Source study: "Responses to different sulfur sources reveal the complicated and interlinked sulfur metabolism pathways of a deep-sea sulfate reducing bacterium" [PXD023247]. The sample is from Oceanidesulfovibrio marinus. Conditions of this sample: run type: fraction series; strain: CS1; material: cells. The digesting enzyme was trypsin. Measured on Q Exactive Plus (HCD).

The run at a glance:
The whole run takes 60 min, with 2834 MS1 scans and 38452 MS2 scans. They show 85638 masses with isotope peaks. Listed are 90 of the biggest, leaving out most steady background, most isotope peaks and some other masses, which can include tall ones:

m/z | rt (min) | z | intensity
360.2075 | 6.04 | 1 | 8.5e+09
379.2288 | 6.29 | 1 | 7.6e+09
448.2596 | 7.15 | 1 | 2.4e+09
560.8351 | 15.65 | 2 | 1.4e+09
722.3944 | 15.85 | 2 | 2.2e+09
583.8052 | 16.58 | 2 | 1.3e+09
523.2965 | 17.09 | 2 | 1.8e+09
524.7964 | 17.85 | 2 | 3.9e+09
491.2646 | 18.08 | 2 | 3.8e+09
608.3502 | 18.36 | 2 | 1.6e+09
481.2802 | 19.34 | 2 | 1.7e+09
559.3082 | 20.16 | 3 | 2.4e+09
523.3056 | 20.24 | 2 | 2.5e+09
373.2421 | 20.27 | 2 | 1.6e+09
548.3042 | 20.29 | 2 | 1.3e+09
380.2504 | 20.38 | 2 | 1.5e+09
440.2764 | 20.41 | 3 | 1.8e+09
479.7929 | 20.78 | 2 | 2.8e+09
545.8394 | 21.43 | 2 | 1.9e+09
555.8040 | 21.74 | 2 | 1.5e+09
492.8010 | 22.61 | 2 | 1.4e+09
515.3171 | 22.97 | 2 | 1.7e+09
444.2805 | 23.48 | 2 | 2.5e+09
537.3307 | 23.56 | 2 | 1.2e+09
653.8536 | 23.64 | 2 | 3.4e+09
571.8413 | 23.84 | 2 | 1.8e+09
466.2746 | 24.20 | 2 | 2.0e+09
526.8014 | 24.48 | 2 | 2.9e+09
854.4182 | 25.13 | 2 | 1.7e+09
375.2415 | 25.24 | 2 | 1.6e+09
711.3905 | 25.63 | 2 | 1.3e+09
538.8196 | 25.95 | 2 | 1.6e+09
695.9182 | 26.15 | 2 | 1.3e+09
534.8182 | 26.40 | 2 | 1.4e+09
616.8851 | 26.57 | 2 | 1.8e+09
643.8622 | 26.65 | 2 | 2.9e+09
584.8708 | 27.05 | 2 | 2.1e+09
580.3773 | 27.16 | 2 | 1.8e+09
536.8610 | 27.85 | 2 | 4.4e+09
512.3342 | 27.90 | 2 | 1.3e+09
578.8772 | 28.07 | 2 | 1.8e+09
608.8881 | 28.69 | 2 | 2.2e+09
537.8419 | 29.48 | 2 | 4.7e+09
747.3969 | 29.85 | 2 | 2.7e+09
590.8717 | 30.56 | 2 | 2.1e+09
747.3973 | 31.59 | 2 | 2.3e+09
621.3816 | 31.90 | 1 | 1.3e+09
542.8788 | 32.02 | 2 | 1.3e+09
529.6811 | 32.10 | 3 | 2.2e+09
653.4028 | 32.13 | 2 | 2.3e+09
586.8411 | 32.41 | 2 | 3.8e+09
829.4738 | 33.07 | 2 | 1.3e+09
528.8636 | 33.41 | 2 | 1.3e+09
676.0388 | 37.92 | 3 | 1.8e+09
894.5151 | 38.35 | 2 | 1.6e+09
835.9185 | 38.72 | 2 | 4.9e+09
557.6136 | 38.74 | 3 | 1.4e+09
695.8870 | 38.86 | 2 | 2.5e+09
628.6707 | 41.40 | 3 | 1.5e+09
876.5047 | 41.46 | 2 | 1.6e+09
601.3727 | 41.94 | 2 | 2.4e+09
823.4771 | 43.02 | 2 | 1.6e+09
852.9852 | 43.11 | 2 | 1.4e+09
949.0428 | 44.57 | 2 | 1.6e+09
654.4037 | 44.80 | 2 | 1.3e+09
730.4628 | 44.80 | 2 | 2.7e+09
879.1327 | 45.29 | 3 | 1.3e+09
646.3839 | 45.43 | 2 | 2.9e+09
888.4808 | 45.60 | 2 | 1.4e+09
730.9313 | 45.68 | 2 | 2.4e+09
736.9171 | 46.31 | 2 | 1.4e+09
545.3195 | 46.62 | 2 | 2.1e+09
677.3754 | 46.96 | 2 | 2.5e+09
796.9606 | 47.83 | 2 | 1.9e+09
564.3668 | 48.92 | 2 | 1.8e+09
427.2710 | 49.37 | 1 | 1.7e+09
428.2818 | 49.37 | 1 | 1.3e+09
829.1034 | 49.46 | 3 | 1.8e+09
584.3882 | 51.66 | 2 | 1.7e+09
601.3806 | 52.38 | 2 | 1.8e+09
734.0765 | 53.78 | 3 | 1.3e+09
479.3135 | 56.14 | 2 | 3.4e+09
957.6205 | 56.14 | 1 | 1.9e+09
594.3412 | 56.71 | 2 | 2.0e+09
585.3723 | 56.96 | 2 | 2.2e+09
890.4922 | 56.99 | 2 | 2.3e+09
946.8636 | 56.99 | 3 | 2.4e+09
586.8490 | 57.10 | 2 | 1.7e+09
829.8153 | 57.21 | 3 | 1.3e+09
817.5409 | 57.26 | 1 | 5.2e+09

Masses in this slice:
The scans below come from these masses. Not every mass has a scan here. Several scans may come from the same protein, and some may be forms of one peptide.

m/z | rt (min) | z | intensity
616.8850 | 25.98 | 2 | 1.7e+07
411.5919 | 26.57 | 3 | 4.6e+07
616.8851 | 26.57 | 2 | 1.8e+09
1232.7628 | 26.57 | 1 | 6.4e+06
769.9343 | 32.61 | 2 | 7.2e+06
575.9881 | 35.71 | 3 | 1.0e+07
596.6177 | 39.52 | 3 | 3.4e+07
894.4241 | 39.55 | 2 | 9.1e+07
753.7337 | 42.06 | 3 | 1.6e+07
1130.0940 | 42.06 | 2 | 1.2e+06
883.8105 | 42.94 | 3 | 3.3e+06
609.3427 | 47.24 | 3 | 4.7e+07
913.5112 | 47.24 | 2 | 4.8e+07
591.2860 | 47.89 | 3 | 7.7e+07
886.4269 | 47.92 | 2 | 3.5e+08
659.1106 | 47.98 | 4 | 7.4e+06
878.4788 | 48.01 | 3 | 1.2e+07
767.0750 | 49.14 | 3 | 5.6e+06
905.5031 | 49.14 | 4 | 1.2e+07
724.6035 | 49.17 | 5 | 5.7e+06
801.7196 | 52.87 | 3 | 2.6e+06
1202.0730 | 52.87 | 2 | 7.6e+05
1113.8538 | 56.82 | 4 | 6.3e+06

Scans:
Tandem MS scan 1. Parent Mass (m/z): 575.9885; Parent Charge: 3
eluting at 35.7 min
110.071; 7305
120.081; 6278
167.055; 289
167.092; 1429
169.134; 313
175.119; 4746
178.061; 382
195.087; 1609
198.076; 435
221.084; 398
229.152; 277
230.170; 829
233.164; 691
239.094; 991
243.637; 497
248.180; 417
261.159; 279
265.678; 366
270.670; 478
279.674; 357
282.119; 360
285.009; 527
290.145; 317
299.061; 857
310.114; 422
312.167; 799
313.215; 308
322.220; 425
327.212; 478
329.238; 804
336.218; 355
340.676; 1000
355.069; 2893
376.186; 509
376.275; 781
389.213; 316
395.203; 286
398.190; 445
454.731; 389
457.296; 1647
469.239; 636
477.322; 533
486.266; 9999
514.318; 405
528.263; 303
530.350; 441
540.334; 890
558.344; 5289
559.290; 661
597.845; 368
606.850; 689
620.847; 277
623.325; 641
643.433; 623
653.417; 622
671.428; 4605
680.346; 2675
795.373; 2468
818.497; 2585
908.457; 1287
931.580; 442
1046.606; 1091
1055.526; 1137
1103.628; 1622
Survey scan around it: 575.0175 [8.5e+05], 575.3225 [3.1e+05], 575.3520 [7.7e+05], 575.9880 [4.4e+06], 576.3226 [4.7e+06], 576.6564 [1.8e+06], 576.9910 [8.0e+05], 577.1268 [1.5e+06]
Peptide candidates:
1. [TMT6plex]-VQTIFLDGHPVDR (high)
Protein: Uncharacterized protein (DQK91_14665, A0A6P1ZDI4)
Labelled peaks: y1 +R 175.119; y2 +D 290.145; y3 +V 389.213; y4 +P 486.266; y4++ 243.637; y5 +H 623.325; y5++ 312.167; y6 +G 680.346; y6++ 340.676; y7 +D 795.373; y7++ 398.190; y8 +L 908.457; y8++ 454.731; y9 +F 1055.526; y9++ 528.263; b1 +[TMT6plex]-V 329.238; b2 +Q 457.296; b3 +T 558.344; b4 +I 671.428; b5 +F 818.497; b6 +L 931.580; b7 +D 1046.606; b8 +G 1103.628; b9++ +H 620.847; y4-NH3 469.239; b3-H2O 540.334; b4-H2O 653.417; a3 530.350; a4 643.433; internal GH-CO 167.092; internal GH 195.087; internal IF-CO 233.164; internal IF 261.159; internal DGH 310.114; internal FLD 376.186; immonium H 110.071; immonium F 120.081; intact tag 230.170

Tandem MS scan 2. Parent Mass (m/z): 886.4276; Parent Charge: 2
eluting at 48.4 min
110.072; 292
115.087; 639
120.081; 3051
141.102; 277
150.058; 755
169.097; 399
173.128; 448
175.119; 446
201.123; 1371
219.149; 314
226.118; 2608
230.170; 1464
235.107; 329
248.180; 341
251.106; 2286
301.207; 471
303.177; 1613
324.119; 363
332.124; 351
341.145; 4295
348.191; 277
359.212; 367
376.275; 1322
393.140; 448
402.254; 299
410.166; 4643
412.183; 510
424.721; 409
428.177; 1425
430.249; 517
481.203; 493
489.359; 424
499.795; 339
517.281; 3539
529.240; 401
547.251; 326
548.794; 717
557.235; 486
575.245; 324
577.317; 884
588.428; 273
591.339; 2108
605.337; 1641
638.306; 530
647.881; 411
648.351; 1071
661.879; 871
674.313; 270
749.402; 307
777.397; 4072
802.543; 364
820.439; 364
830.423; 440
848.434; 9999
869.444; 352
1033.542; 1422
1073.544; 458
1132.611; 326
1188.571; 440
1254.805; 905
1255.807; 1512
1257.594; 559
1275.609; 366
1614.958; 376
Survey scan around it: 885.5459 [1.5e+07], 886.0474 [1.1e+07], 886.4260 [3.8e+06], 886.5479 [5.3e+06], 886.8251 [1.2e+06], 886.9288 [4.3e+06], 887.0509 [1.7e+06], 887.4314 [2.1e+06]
Peptide candidates:
1. [TMT6plex]-EAFAEAPQDSFVTM (high)
Protein: DUF4198 domain-containing protein (DQK91_18590, A0A6P1ZCS2)
Labelled peaks: y1 +M 150.058; y2 +T 251.106; b1 +[TMT6plex]-E 359.212; b2 +A 430.249; b3 +F 577.317; b4 +A 648.351; b5 +E 777.397; b6 +A 848.434; b8 +PQ 1073.544; b9 +D 1188.571; b10 +S 1275.609; b6-H2O 830.423; b10-H2O 1257.594; a2 402.254; a5 749.402; a6 820.439; internal PQD 341.145; internal FVT 348.191; internal APQD 412.183; internal PQDS 428.177; internal PQDSF 575.245; internal PQDSFV 674.313; immonium F 120.081; intact tag 230.170

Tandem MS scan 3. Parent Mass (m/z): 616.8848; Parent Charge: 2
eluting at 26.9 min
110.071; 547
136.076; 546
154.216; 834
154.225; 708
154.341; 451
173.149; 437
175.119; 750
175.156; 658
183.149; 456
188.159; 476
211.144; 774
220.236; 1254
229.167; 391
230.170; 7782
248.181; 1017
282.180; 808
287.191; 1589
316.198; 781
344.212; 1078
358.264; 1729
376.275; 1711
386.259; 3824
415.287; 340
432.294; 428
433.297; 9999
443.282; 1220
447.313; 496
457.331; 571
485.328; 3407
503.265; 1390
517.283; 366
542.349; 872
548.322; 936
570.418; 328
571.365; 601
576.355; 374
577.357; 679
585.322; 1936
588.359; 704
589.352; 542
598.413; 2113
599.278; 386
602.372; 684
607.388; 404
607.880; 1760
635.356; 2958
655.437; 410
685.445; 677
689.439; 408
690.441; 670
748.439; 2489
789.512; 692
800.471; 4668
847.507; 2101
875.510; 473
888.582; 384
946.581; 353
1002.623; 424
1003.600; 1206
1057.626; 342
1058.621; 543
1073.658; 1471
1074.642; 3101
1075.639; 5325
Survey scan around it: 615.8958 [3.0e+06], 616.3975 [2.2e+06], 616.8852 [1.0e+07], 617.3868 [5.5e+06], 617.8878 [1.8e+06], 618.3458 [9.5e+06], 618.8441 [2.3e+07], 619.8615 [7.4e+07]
Peptide candidates:
1. [TMT6plex]-GVVLSDGK[TMT6plex] (high)
Protein: DUF4198 domain-containing protein (DQK91_18590, A0A6P1ZCS2)
Labelled peaks: y1 +K[TMT6plex] 376.275; y2 +G 433.297; y3 +D 548.322; y4 +S 635.356; y5 +L 748.439; y6 +V 847.507; y7 +V 946.581; b1 +[TMT6plex]-G 287.191; b2 +V 386.259; b3 +V 485.328; b4 +L 598.413; b5 +S 685.445; b6 +D 800.471; y2-H2O 415.287; a2 358.264; a3 457.331; a4 570.418; precursor-H2O++ 607.880; intact tag 230.170

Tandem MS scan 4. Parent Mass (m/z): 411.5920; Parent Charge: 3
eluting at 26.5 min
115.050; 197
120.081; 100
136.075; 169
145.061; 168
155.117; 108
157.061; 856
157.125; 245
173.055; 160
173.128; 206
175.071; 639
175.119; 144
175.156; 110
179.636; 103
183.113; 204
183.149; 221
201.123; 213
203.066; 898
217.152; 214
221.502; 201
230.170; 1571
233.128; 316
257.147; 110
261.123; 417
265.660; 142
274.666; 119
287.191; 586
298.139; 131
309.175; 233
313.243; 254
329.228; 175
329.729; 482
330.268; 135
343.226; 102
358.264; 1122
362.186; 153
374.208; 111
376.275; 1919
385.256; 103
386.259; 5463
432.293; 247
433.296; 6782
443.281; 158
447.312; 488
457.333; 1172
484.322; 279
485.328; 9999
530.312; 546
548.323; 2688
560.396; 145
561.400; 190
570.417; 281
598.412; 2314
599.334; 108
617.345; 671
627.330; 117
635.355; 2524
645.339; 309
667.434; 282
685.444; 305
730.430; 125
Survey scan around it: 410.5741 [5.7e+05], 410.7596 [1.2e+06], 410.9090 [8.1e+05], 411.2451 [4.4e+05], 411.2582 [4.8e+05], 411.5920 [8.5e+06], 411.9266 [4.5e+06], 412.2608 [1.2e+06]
Same neutral mass as scan 3, at another charge and at about the same time. The peaks in common include scan 3's b2, b3, b4, b5, y1, y2, y3 and y4.
Peptide candidates:
1. [TMT6plex]-GVVLSDGK[TMT6plex] (high)
Protein: DUF4198 domain-containing protein (DQK91_18590, A0A6P1ZCS2)
Labelled peaks: y1 +K[TMT6plex] 376.275; y2 +G 433.296; y2++ 217.152; y3 +D 548.323; y3++ 274.666; y4 +S 635.355; b1 +[TMT6plex]-G 287.191; b2 +V 386.259; b3 +V 485.328; b4 +L 598.412; b5 +S 685.444; y3-H2O 530.312; y3-H2O++ 265.660; y4-H2O 617.345; y4-H2O++ 309.175; y5-H2O 730.430; b5-H2O 667.434; a2 358.264; a3 457.333; a4 570.417; internal DG-CO 145.061; internal DG 173.055; internal LS-CO 173.128; internal SD-CO 175.071; internal LS-H2O 183.113; internal LS 201.123; internal SD 203.066; intact tag 230.170

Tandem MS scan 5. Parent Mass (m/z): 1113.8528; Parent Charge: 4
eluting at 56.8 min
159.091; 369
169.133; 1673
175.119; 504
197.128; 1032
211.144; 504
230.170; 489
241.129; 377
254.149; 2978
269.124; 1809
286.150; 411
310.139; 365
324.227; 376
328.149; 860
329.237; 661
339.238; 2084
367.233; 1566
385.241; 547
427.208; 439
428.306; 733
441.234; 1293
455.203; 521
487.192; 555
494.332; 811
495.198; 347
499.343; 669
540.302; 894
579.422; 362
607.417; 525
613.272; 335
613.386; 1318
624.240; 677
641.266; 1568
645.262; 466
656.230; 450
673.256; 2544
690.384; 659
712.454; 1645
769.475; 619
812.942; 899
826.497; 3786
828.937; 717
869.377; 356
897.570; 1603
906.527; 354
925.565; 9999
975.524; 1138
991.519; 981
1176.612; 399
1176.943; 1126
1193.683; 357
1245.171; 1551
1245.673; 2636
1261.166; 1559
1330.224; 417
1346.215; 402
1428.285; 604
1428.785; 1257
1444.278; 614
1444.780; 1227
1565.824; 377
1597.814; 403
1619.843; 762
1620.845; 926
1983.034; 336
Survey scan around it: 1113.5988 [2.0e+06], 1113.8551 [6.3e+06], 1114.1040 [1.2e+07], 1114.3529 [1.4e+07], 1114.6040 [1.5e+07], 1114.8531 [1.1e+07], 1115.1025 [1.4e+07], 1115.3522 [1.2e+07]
Peptide candidates:
1. [TMT6plex]-VVANVGGVPGNWGEPVGLPTEIVPLDK[TMT6plex]PYANW[Dioxidation]TGGVFR (very low)
2. [TMT6plex]-VVANVGGVPGNW[Dioxidation]GEPVGLPTEIVPLDK[TMT6plex]PYANWTGGVFR (very low)
Protein: DUF4198 domain-containing protein (DQK91_18590, A0A6P1ZCS2), if the peptide is right
Labelled peaks (top candidate): y1 +R 175.119; y12++ 828.937; y15++ +PLD 991.519; y20++ 1261.166; y22++ +GL 1346.215; y24++ +PV 1444.278; y30+++ 1176.612; b1 +[TMT6plex]-V 329.237; b2 +V 428.306; b3 +A 499.343; b4 +N 613.386; b5 +V 712.454; b6 +G 769.475; b7 +G 826.497; b8 +V 925.565; b11 +PGN 1193.683; b14 +WGE 1565.824; a8 897.570; internal GVP 254.149; internal PGN 269.124; internal PTE-H2O 310.139; internal PTE 328.149; internal PVGL 367.233; internal LPTE 441.234; internal PGNW 455.203; internal NWGE 487.192; internal PTEIV 540.302; internal PGNWGE 641.266; immonium W 159.091; intact tag 230.170; y30+++ iso1 1176.943; y24++ iso1 1444.780

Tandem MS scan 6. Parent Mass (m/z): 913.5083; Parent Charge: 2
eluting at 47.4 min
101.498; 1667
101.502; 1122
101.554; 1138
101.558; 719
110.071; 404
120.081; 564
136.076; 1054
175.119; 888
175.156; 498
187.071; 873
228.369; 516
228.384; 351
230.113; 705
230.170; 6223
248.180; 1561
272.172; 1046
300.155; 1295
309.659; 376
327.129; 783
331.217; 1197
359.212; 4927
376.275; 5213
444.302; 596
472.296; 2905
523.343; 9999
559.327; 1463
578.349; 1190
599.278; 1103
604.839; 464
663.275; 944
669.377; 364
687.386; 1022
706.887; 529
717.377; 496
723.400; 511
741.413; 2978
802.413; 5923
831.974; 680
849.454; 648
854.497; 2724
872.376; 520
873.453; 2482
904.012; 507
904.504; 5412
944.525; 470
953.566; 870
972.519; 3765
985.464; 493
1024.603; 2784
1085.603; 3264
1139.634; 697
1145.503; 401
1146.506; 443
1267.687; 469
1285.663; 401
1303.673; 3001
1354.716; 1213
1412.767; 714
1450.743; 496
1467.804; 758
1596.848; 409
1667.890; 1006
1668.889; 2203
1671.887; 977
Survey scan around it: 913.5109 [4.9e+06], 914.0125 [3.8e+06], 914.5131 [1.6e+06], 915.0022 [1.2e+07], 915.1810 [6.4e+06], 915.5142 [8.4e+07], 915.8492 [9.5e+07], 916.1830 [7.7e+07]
Peptide candidates:
1. [TMT6plex]-ELSQDAVLW[Dioxidation]FK[TMT6plex] (fairly high)
Protein: DUF4198 domain-containing protein (DQK91_18590, A0A6P1ZCS2)
Labelled peaks: y1 +K[TMT6plex] 376.275; y2 +F 523.343; y3 +W[Dioxidation] 741.413; y4 +L 854.497; y5 +V 953.566; y6 +A 1024.603; y7 +D 1139.634; y8 +Q 1267.687; y9 +S 1354.716; y10 +L 1467.804; b1 +[TMT6plex]-E 359.212; b2 +L 472.296; b3 +S 559.327; b4 +Q 687.386; b5 +D 802.413; b6 +A 873.453; b7 +V 972.519; b8 +L 1085.603; b9 +W[Dioxidation] 1303.673; b10 +F 1450.743; y3-H2O 723.400; b4-H2O 669.377; b9-H2O 1285.663; a1 331.217; a2 444.302; a7 944.525; precursor-H2O++ 904.504; internal DA 187.071; immonium F 120.081; intact tag 230.170

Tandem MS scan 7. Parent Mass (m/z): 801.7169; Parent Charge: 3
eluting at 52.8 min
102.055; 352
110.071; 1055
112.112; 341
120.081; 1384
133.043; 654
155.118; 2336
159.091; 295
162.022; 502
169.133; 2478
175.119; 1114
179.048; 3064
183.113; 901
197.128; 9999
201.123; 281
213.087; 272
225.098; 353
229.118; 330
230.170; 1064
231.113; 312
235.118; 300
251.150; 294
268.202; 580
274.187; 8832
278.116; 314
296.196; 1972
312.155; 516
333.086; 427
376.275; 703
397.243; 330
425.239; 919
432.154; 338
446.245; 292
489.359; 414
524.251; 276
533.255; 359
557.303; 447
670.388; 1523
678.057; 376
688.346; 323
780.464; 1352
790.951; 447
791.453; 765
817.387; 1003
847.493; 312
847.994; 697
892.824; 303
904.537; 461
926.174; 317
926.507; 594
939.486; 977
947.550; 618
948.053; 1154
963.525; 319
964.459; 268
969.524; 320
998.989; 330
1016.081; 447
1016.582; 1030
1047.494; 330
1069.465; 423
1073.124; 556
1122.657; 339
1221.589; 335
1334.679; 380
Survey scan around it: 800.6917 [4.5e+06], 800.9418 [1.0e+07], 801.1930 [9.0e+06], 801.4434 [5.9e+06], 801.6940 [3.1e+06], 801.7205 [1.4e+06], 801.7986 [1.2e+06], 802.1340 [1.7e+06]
Peptide candidates:
1. [TMT6plex]-TDANGEFTVGIPHAGWWGVC[Carbamidomethyl] (fairly high)
Protein: DUF4198 domain-containing protein (DQK91_18590, A0A6P1ZCS2)
Labelled peaks: y1 +C[Carbamidomethyl] 179.048; y2 +V 278.116; y9 1069.465; b2 +[TMT6plex]-TD 446.245; b5 +ANG 688.346; b6 +E 817.387; b7 +F 964.459; b10 +TVG 1221.589; b11 +I 1334.679; b8-H2O 1047.494; immonium E 102.055; immonium H 110.071; immonium F 120.081; immonium C(cam) 133.043; immonium W 159.091; intact tag 230.170

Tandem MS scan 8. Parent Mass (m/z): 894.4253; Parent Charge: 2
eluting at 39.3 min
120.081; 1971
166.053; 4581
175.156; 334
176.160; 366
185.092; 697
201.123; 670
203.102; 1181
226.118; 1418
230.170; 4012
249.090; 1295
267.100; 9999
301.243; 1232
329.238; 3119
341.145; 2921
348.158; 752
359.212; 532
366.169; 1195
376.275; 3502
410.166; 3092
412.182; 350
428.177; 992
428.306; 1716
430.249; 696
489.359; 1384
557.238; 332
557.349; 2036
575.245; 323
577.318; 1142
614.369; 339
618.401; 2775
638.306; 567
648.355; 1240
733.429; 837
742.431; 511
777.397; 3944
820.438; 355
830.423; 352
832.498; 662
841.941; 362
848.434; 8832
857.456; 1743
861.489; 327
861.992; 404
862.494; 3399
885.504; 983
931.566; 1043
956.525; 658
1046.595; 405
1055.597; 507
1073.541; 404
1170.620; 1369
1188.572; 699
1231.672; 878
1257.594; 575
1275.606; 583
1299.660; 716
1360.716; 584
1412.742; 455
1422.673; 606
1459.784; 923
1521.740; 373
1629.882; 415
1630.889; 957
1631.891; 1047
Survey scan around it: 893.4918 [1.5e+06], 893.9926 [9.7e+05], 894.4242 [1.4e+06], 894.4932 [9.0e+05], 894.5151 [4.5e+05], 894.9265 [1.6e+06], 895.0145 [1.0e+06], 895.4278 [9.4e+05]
Compared with scan 2, this peptide measures about 16.00 Da heavier. The peaks in common include that scan's b2, b3, b4, b5, b6, b8, b9 and b10. Moved by the same mass: scan 2's y1 to 166.053, y2 to 267.100.
Peptide candidates:
1. [TMT6plex]-EAFAEAPQDSFVTM[Oxidation] (high)
Protein: DUF4198 domain-containing protein (DQK91_18590, A0A6P1ZCS2)
Labelled peaks: y1 +M[Oxidation] 166.053; y2 +T 267.100; y3 +V 366.169; b1 +[TMT6plex]-E 359.212; b2 +A 430.249; b3 +F 577.318; b4 +A 648.355; b5 +E 777.397; b6 +A 848.434; b8 +PQ 1073.541; b9 +D 1188.572; b10 +S 1275.606; b11 +F 1422.673; b12 +V 1521.740; y2-CH4SO 203.102; y2-H2O 249.090; y3-H2O 348.158; b6-H2O 830.423; b10-H2O 1257.594; a6 820.438; internal VT 201.123; internal PQ 226.118; internal PQD 341.145; internal APQD 412.182; internal PQDS 428.177; internal PQDSF 575.245; immonium F 120.081; intact tag 230.170

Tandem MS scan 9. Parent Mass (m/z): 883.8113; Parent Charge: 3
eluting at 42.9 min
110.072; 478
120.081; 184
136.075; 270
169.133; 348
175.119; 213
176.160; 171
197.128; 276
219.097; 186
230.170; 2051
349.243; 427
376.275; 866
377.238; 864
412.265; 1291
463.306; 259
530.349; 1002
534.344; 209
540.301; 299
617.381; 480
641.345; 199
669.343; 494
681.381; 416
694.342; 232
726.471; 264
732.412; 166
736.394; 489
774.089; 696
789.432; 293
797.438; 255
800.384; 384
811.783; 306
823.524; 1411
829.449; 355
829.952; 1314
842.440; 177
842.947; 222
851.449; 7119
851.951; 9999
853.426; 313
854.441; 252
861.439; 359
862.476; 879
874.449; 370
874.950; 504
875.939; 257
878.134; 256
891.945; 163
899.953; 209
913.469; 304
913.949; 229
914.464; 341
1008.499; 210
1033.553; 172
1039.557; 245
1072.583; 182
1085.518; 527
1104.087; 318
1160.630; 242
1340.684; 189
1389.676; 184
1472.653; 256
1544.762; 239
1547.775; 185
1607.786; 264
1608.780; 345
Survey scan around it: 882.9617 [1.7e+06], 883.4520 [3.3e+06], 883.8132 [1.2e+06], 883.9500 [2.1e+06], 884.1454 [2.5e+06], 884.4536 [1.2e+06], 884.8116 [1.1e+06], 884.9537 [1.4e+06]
Peptide candidates:
1. [TMT6plex]-PVANADLEIEFM[Oxidation]NHPPVPGK[TMT6plex] (medium)
Protein: DUF4198 domain-containing protein (DQK91_18590, A0A6P1ZCS2), if the peptide is right
Labelled peaks: y1 +K[TMT6plex] 376.275; y3 +PG 530.349; y5 +PV 726.471; y6 +P 823.524; y6++ 412.265; b6 797.438; b8 +LE 1039.557; b14++ 913.949; y13-H2O++ 861.439; precursor-CH4SO+++ 862.476; precursor-NH3+++ 878.134; immonium H 110.072; immonium F 120.081; intact tag 230.170

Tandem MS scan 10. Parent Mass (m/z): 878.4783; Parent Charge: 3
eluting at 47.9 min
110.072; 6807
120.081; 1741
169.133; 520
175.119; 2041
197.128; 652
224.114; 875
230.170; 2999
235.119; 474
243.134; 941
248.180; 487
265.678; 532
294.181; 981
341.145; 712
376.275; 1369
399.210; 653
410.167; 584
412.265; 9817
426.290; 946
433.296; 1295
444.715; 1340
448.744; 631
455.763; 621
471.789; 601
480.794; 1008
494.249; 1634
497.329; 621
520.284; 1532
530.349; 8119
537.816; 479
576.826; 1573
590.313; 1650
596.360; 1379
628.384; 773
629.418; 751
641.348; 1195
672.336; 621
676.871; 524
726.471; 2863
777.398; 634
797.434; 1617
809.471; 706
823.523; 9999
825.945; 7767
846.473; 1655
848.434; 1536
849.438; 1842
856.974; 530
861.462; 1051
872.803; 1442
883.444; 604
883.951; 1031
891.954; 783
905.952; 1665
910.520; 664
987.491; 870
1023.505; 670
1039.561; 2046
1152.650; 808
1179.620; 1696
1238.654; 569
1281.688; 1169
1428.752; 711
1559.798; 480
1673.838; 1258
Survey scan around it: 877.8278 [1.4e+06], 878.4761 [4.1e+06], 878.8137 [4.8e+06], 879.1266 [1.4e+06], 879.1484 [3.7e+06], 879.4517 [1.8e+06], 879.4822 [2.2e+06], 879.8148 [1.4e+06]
Peptide candidates:
1. [TMT6plex]-PVANADLEIEFMNHPPVPGK[TMT6plex] (high)
Protein: DUF4198 domain-containing protein (DQK91_18590, A0A6P1ZCS2)
Labelled peaks: y1 +K[TMT6plex] 376.275; y2 +G 433.296; y3 +P 530.349; y3++ 265.678; y4 +V 629.418; y5 +P 726.471; y6 +P 823.523; y6++ 412.265; y7++ +H 480.794; y8++ +N 537.816; y10++ +FM 676.871; b2 +[TMT6plex]-PV 426.290; b3 +A 497.329; b6 +NAD 797.434; b7 +L 910.520; b8 +E 1039.561; b9 +I 1152.650; b10 +E 1281.688; b11 +F 1428.752; b12 +M 1559.798; b13 +N 1673.838; b14++ +H 905.952; precursor-NH3+++ 872.803; internal PV-CO 169.133; internal PV 197.128; internal HP 235.119; internal LE 243.134; internal PPV 294.181; immonium H 110.072; immonium F 120.081; intact tag 230.170

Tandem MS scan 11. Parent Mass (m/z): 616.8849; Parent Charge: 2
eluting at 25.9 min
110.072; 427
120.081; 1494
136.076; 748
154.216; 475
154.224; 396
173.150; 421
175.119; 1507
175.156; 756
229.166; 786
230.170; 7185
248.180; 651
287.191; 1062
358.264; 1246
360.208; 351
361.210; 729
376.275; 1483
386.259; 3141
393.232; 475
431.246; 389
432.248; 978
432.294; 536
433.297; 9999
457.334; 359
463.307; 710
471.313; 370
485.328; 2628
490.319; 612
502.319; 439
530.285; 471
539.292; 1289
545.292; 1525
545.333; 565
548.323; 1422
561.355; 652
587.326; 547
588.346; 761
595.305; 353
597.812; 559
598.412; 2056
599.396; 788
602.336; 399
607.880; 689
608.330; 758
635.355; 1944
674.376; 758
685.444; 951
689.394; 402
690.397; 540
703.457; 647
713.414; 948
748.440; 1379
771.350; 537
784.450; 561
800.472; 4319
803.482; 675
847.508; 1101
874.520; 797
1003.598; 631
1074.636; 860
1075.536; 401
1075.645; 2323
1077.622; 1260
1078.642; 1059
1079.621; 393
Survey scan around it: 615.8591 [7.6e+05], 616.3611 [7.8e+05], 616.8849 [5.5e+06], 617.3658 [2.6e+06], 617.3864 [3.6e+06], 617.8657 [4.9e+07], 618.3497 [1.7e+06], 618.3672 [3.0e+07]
Same precursor as scan 3. Shared peaks include that scan's b5, b6, y1, y2, y3, y4, y5 and y6.
Peptide candidates:
1. [TMT6plex]-GVVLSDGK[TMT6plex] (high)
Protein: DUF4198 domain-containing protein (DQK91_18590, A0A6P1ZCS2)
Labelled peaks: y1 +K[TMT6plex] 376.275; y2 +G 433.297; y3 +D 548.323; y4 +S 635.355; y5 +L 748.440; y6 +V 847.508; b1 +[TMT6plex]-G 287.191; b2 +V 386.259; b3 +V 485.328; b4 +L 598.412; b5 +S 685.444; b6 +D 800.472; a2 358.264; a3 457.334; precursor-H2O++ 607.880; intact tag 230.170

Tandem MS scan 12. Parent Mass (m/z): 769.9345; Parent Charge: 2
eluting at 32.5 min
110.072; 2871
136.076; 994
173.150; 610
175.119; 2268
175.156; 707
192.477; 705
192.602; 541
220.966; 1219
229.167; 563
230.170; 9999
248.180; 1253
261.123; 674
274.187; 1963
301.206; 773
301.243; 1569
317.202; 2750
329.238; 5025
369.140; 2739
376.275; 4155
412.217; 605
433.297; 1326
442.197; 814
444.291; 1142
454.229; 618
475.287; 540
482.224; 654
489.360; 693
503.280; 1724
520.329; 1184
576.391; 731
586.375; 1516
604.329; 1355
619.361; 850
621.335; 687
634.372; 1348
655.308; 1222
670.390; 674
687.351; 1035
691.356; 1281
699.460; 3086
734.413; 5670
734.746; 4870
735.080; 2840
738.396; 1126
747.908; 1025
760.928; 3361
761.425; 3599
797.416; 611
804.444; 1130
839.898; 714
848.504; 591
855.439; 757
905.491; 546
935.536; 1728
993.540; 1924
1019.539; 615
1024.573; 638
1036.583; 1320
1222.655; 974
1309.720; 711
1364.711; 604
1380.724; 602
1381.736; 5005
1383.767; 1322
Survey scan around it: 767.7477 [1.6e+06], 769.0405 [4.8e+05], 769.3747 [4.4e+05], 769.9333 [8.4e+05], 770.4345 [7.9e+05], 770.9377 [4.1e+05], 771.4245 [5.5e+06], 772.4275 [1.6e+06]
Peptide candidates:
1. [TMT6plex]-SWTSLTNSGK[TMT6plex] (high)
Protein: DUF4198 domain-containing protein (DQK91_18590, A0A6P1ZCS2)
Labelled peaks: y1 +K[TMT6plex] 376.275; y2 +G 433.297; y3 +S 520.329; y4 +N 634.372; y6 +LT 848.504; y7 +S 935.536; y8 +T 1036.583; y9 +W 1222.655; b1 +[TMT6plex]-S 317.202; b2 +W 503.280; b3 +T 604.329; b4 +S 691.356; b5 +L 804.444; b6 +T 905.491; b7 +N 1019.539; a2 475.287; precursor-H2O++ 760.928; precursor-NH3++ 761.425; intact tag 230.170

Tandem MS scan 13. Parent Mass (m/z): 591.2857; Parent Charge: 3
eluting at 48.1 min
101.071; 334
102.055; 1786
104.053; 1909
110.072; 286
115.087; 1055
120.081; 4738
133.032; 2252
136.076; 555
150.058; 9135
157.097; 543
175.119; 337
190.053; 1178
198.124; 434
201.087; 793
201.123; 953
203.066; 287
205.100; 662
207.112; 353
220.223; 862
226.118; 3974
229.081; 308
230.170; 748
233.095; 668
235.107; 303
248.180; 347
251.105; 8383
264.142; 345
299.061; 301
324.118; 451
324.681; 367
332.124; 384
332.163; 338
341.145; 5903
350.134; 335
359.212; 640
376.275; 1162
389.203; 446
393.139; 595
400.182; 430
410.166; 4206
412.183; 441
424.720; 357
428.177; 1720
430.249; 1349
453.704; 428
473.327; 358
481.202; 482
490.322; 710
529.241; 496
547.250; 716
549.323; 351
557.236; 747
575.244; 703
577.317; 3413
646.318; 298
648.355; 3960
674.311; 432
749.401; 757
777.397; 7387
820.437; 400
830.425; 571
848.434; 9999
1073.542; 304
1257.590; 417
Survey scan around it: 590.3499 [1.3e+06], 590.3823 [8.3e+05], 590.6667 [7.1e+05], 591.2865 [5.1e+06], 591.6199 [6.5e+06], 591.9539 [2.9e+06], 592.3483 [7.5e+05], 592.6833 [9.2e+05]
Same neutral mass as scan 2, at another charge and at about the same time. Shared peaks include that scan's b2, b3, b4, b5, b6, b8, y1 and y2.
Peptide candidates:
1. [TMT6plex]-EAFAEAPQDSFVTM (high)
Protein: DUF4198 domain-containing protein (DQK91_18590, A0A6P1ZCS2)
Labelled peaks: y1 +M 150.058; y2 +T 251.105; b1 +[TMT6plex]-E 359.212; b2 +A 430.249; b3 +F 577.317; b4 +A 648.355; b5 +E 777.397; b6 +A 848.434; b8 +PQ 1073.542; y2-H2O 233.095; y3-H2O 332.163; b6-H2O 830.425; b10-H2O 1257.590; a3 549.323; a5 749.401; a6 820.437; internal PQ-CO 198.124; internal AE 201.087; internal VT 201.123; internal DS 203.066; internal SF-CO 207.112; internal PQ 226.118; internal SF 235.107; internal DSF-H2O 332.124; internal PQD 341.145; internal DSF 350.134; internal APQD 412.183; internal PQDS 428.177; internal PQDSF 575.244; internal PQDSFV 674.311; immonium Q 101.071; immonium E 102.055; immonium M 104.053; immonium F 120.081; intact tag 230.170

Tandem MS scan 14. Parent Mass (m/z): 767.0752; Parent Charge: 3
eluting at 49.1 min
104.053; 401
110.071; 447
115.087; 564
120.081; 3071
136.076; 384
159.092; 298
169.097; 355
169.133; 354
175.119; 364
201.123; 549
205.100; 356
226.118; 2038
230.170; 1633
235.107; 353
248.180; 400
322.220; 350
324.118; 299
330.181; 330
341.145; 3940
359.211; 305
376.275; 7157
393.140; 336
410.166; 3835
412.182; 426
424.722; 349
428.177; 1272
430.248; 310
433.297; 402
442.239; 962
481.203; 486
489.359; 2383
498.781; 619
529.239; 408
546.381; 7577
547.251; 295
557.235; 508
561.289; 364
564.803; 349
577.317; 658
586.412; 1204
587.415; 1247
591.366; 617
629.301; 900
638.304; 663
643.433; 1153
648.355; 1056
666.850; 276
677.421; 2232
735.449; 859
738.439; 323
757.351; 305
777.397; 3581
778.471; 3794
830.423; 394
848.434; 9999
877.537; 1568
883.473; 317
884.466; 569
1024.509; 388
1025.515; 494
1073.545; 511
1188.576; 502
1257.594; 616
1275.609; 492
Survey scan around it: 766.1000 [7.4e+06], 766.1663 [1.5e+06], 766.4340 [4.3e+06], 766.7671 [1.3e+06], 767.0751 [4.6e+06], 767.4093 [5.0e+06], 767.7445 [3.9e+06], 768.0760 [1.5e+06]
Relative to scan 2, this peptide measures about 527.36 Da heavier. Shared peaks include that scan's b2, b3, b4, b5, b6, b8, b9 and b10. Moved by the same mass: that scan's y1 to 677.421 (y4 here), y2 to 778.471 (y5 here).
Peptide candidates:
1. [TMT6plex]-EAFAEAPQDSFVTMGIK[TMT6plex] (high)
Protein: DUF4198 domain-containing protein (DQK91_18590, A0A6P1ZCS2)
Labelled peaks: y1 +K[TMT6plex] 376.275; y2 +I 489.359; y3 +G 546.381; y4 +M 677.421; y5 +T 778.471; y6 +V 877.537; b1 +[TMT6plex]-E 359.211; b2 +A 430.248; b3 +F 577.317; b4 +A 648.355; b5 +E 777.397; b6 +A 848.434; b8 +PQ 1073.545; b9 +D 1188.576; b10 +S 1275.609; b6-H2O 830.423; b10-H2O 1257.594; internal AP 169.097; internal VT 201.123; internal PQ 226.118; internal SF 235.107; internal PQD 341.145; internal APQD 412.182; internal PQDS 428.177; immonium M 104.053; immonium F 120.081; intact tag 230.170

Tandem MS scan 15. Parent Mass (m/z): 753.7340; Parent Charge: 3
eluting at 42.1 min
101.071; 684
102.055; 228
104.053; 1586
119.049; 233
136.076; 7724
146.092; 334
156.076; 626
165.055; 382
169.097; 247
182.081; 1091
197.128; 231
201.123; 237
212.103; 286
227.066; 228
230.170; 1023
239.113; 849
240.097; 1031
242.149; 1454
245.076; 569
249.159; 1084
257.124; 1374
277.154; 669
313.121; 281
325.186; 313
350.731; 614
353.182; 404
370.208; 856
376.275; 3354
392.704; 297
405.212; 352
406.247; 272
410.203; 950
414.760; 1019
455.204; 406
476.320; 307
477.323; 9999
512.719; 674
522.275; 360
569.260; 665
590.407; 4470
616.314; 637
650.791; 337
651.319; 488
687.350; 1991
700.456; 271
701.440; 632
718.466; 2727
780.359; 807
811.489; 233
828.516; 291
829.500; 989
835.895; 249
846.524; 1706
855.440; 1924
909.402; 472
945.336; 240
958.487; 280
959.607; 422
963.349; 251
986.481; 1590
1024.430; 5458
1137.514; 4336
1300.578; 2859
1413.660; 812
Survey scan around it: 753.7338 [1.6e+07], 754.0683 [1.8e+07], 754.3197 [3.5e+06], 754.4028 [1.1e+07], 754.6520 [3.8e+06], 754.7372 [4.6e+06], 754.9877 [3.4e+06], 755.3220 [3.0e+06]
Peptide candidates:
1. [TMT6plex]-YEEEEDIYIQQITK[TMT6plex] (high)
Protein: DUF4198 domain-containing protein (DQK91_18590, A0A6P1ZCS2)
Labelled peaks: y1 +K[TMT6plex] 376.275; y2 +T 477.323; y3 +I 590.407; y4 +Q 718.466; y5 +Q 846.524; y6 +I 959.607; b2 +[TMT6plex]-YE 522.275; b3 +E 651.319; b4 +E 780.359; b5 +E 909.402; b6 +D 1024.430; b7 +I 1137.514; b8 +Y 1300.578; b9 +I 1413.660; y4-H2O 700.456; y4-NH3 701.440; y4-H2O++ 350.731; y5-H2O 828.516; y5-NH3 829.500; y5-H2O++ 414.760; internal ED-H2O 227.066; internal IQ 242.149; internal ED 245.076; internal IY-CO 249.159; internal QQ 257.124; internal IY 277.154; internal IQQ 370.208; internal YIQ 405.212; immonium Q 101.071; immonium E 102.055; immonium Y 136.076; intact tag 230.170

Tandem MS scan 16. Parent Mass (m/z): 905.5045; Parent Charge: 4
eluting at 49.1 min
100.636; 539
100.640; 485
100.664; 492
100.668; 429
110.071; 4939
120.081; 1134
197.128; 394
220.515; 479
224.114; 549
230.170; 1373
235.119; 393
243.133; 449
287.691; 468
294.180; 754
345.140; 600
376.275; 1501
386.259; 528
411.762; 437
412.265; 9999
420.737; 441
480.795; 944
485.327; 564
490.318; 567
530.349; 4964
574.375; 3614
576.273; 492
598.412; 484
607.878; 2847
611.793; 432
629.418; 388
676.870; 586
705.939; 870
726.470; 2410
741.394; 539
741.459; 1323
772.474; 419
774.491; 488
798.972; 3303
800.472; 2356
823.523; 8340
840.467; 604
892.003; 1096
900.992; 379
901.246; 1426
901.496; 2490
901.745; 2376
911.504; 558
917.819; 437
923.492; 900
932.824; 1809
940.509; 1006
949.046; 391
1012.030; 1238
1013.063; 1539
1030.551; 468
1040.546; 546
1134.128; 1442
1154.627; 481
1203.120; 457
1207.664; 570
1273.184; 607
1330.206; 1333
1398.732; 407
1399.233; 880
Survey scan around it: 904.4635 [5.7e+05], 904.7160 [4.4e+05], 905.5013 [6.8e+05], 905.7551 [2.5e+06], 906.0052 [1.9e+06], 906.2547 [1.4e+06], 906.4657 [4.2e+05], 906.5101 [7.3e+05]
Against scan 10, the neutral mass is about 985.58 Da heavier. Recurring here: scan 10's y1, y3, y4, y5, y6, y6++, y7++ and y10++. Moved by the same mass, divided by the ion's charge: that scan's b14++ to 1398.732 (b22++ here).
Peptide candidates:
1. [TMT6plex]-GVVLSDGK[TMT6plex]PVAN[Deamidated]ADLEIEFMNHPPVPGK[TMT6plex] (high)
Protein: DUF4198 domain-containing protein (DQK91_18590, A0A6P1ZCS2)
Labelled peaks: y1 +K[TMT6plex] 376.275; y3 +PG 530.349; y4 +V 629.418; y5 +P 726.470; y6 +P 823.523; y6++ 412.265; y7++ +H 480.795; y10++ +FMN 676.870; y11++ +E 741.394; y16++ 1012.030; y20++ 1203.120; y22+++ +GK[TMT6plex] 940.509; b2 +[TMT6plex]-GV 386.259; b3 +V 485.327; b4 +L 598.412; b6 +SD 800.472; b8++ +GK[TMT6plex] 607.878; b10++ +PV 705.939; b11++ +A 741.459; b12++ +N[Deamidated] 798.972; b14++ +AD 892.003; b16++ +LE 1013.063; b18++ +IE 1134.128; b19++ +F 1207.664; b20++ +M 1273.184; b21++ +N 1330.206; b22++ +H 1398.732; b22+++ 932.824; b25+++ +PPV 1030.551; a6 772.474; precursor-H2O++++ 900.992; precursor-NH3++++ 901.246; internal PV 197.128; internal HP 235.119; internal LE 243.133; internal PPV 294.180; immonium H 110.071; immonium F 120.081; intact tag 230.170; precursor-NH3++++ iso1 901.496; precursor-NH3++++ iso2 901.745; b22++ iso1 1399.233

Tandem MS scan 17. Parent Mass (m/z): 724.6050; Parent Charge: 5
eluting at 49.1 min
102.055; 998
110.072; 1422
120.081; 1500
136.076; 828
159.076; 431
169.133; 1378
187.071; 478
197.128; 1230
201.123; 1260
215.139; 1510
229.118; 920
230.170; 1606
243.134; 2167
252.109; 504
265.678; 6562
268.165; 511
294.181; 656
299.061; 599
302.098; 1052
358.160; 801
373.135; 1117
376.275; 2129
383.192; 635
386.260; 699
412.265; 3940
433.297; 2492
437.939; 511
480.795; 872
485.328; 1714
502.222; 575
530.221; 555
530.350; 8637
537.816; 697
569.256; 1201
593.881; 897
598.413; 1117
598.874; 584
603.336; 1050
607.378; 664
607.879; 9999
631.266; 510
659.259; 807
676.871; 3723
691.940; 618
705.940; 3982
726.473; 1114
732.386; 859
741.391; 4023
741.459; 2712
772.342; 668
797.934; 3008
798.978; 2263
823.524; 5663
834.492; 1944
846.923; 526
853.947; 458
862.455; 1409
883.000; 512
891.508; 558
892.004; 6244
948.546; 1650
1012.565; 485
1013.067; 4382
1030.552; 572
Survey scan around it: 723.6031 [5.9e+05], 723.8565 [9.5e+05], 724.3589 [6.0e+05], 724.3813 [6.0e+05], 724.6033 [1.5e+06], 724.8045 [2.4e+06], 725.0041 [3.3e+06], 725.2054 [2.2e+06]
The same neutral mass as scan 16, in a different charge state and at about the same time. Shared peaks include scan 16's y1, y3, y5, y6, y6++, y7++, y10++ and y11++.
Peptide candidates:
1. [TMT6plex]-GVVLSDGK[TMT6plex]PVAN[Deamidated]ADLEIEFMNHPPVPGK[TMT6plex] (high)
Protein: DUF4198 domain-containing protein (DQK91_18590, A0A6P1ZCS2)
Labelled peaks: y1 +K[TMT6plex] 376.275; y2 +G 433.297; y3 +P 530.350; y3++ 265.678; y5 +PV 726.473; y6 +P 823.524; y6++ 412.265; y7++ +H 480.795; y8++ +N 537.816; y9++ +M 603.336; y10++ +F 676.871; y11++ +E 741.391; y12++ +I 797.934; y13++ +E 862.455; b2 +[TMT6plex]-GV 386.260; b3 +V 485.328; b4 +L 598.413; b8++ 607.879; b10++ +PV 705.940; b11++ +A 741.459; b12++ +N[Deamidated] 798.978; b13++ +A 834.492; b14++ +D 892.004; b15++ +L 948.546; b16++ +E 1013.067; b25+++ 1030.552; y11-H2O++ 732.386; y13-NH3++ 853.947; b8-H2O++ 598.874; b14-H2O++ 883.000; internal AN[Deamidated]-CO 159.076; internal PV-CO 169.133; internal AN[Deamidated] 187.071; internal PV 197.128; internal LS 201.123; internal LE-CO 215.139; internal DL 229.118; internal LE 243.134; internal NH 252.109; internal PVA 268.165; internal PPV 294.181; internal N[Deamidated]AD 302.098; internal DLE 358.160; internal AN[Deamidated]AD 373.135; internal PVAN[Deamidated] 383.192; internal FMNH 530.221; internal PVAN[Deamidated]AD 569.256; immonium E 102.055; immonium H 110.072; immonium F 120.081; intact tag 230.170

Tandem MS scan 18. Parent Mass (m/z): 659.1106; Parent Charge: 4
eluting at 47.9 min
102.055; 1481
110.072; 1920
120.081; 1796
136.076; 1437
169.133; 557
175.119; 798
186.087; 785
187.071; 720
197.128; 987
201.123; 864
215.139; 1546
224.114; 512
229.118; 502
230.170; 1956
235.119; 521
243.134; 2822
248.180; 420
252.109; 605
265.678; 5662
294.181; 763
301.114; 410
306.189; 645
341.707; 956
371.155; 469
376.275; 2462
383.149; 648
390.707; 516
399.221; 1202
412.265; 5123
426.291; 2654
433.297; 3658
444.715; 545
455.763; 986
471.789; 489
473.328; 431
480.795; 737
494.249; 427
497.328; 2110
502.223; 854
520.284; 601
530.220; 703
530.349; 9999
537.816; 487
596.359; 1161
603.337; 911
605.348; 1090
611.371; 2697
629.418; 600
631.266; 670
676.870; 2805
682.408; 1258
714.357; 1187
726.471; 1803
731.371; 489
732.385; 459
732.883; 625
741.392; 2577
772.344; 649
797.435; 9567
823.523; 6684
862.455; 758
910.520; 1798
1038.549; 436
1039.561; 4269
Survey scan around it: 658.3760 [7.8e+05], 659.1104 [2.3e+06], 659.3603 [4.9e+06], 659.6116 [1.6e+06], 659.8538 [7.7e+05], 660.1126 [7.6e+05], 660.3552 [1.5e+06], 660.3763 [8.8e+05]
Same neutral mass as scan 10, in a different charge state and at about the same time. The peaks in common include that scan's y3++, y4, y5, y6, y6++, y7++, y8++ and y10++.
Peptide candidates:
1. [TMT6plex]-PVANADLEIEFMNHPPVPGK[TMT6plex] (high)
Protein: DUF4198 domain-containing protein (DQK91_18590, A0A6P1ZCS2)
Labelled peaks: y1 +K[TMT6plex] 376.275; y2 +G 433.297; y3 +P 530.349; y3++ 265.678; y4 +V 629.418; y5 +P 726.471; y6 +P 823.523; y6++ 412.265; y7++ +H 480.795; y8++ +N 537.816; y9++ +M 603.337; y10++ +F 676.870; y11++ +E 741.392; y13++ +EI 862.455; b2 +[TMT6plex]-PV 426.291; b3 +A 497.328; b4 +N 611.371; b5 +A 682.408; b6 +D 797.435; b7 +L 910.520; b8 +E 1039.561; y11-H2O++ 732.385; y11-NH3++ 732.883; internal PV-CO 169.133; internal AN 186.087; internal AD 187.071; internal PV 197.128; internal DL-CO 201.123; internal LE-CO 215.139; internal NH-CO 224.114; internal DL 229.118; internal HP 235.119; internal LE 243.134; internal NH 252.109; internal PPV 294.181; internal NAD 301.114; internal MNH 383.149; internal FMNH 530.220; immonium E 102.055; immonium H 110.072; immonium F 120.081; intact tag 230.170

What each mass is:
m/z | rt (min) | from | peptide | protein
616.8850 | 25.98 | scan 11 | [TMT6plex]-GVVLSDGK[TMT6plex] | DUF4198 domain-containing protein (A0A6P1ZCS2)
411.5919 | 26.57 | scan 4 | [TMT6plex]-GVVLSDGK[TMT6plex] | DUF4198 domain-containing protein (A0A6P1ZCS2)
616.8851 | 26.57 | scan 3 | [TMT6plex]-GVVLSDGK[TMT6plex] | DUF4198 domain-containing protein (A0A6P1ZCS2)
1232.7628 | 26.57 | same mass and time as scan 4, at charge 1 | [TMT6plex]-GVVLSDGK[TMT6plex] | DUF4198 domain-containing protein (A0A6P1ZCS2)
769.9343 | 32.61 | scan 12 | [TMT6plex]-SWTSLTNSGK[TMT6plex] | DUF4198 domain-containing protein (A0A6P1ZCS2)
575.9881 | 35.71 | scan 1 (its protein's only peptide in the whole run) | [TMT6plex]-VQTIFLDGHPVDR | Uncharacterized protein (A0A6P1ZDI4) (rests on one peptide)
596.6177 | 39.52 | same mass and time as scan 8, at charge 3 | [TMT6plex]-EAFAEAPQDSFVTM[Oxidation] | DUF4198 domain-containing protein (A0A6P1ZCS2)
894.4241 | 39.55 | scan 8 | [TMT6plex]-EAFAEAPQDSFVTM[Oxidation] | DUF4198 domain-containing protein (A0A6P1ZCS2)
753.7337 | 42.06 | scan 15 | [TMT6plex]-YEEEEDIYIQQITK[TMT6plex] | DUF4198 domain-containing protein (A0A6P1ZCS2)
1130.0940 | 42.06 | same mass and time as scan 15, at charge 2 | [TMT6plex]-YEEEEDIYIQQITK[TMT6plex] | DUF4198 domain-containing protein (A0A6P1ZCS2)
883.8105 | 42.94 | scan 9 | [TMT6plex]-PVANADLEIEFM[Oxidation]NHPPVPGK[TMT6plex] (uncertain) | DUF4198 domain-containing protein (A0A6P1ZCS2), if the peptide is right
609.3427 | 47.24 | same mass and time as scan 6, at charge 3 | [TMT6plex]-ELSQDAVLW[Dioxidation]FK[TMT6plex] | DUF4198 domain-containing protein (A0A6P1ZCS2)
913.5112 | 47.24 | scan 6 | [TMT6plex]-ELSQDAVLW[Dioxidation]FK[TMT6plex] | DUF4198 domain-containing protein (A0A6P1ZCS2)
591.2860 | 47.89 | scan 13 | [TMT6plex]-EAFAEAPQDSFVTM | DUF4198 domain-containing protein (A0A6P1ZCS2)
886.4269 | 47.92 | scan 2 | [TMT6plex]-EAFAEAPQDSFVTM | DUF4198 domain-containing protein (A0A6P1ZCS2)
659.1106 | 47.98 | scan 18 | [TMT6plex]-PVANADLEIEFMNHPPVPGK[TMT6plex] | DUF4198 domain-containing protein (A0A6P1ZCS2)
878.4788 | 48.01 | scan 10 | [TMT6plex]-PVANADLEIEFMNHPPVPGK[TMT6plex] | DUF4198 domain-containing protein (A0A6P1ZCS2)
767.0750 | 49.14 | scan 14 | [TMT6plex]-EAFAEAPQDSFVTMGIK[TMT6plex] | DUF4198 domain-containing protein (A0A6P1ZCS2)
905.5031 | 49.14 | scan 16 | [TMT6plex]-GVVLSDGK[TMT6plex]PVAN[Deamidated]ADLEIEFMNHPPVPGK[TMT6plex] | DUF4198 domain-containing protein (A0A6P1ZCS2)
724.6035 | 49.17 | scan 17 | [TMT6plex]-GVVLSDGK[TMT6plex]PVAN[Deamidated]ADLEIEFMNHPPVPGK[TMT6plex] | DUF4198 domain-containing protein (A0A6P1ZCS2)
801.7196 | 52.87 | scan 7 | [TMT6plex]-TDANGEFTVGIPHAGWWGVC[Carbamidomethyl] | DUF4198 domain-containing protein (A0A6P1ZCS2)
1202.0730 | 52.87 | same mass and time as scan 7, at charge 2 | [TMT6plex]-TDANGEFTVGIPHAGWWGVC[Carbamidomethyl] | DUF4198 domain-containing protein (A0A6P1ZCS2)
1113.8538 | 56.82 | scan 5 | [TMT6plex]-VVANVGGVPGNWGEPVGLPTEIVPLDK[TMT6plex]PYANW[Dioxidation]TGGVFR (only a guess) | DUF4198 domain-containing protein (A0A6P1ZCS2), if the peptide is right

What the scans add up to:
- Scans 2, 3, 4, 6, 7, 8, 10, 11, 12, 13, 14, 15, 16, 17 and 18: 9 peptides of DUF4198 domain-containing protein (DQK91_18590, A0A6P1ZCS2). These scans cover residues 87-96, 123-136, 175-202, 208-244 and 258-268 of its 273 residues. Scans 5 and 9 may belong here too.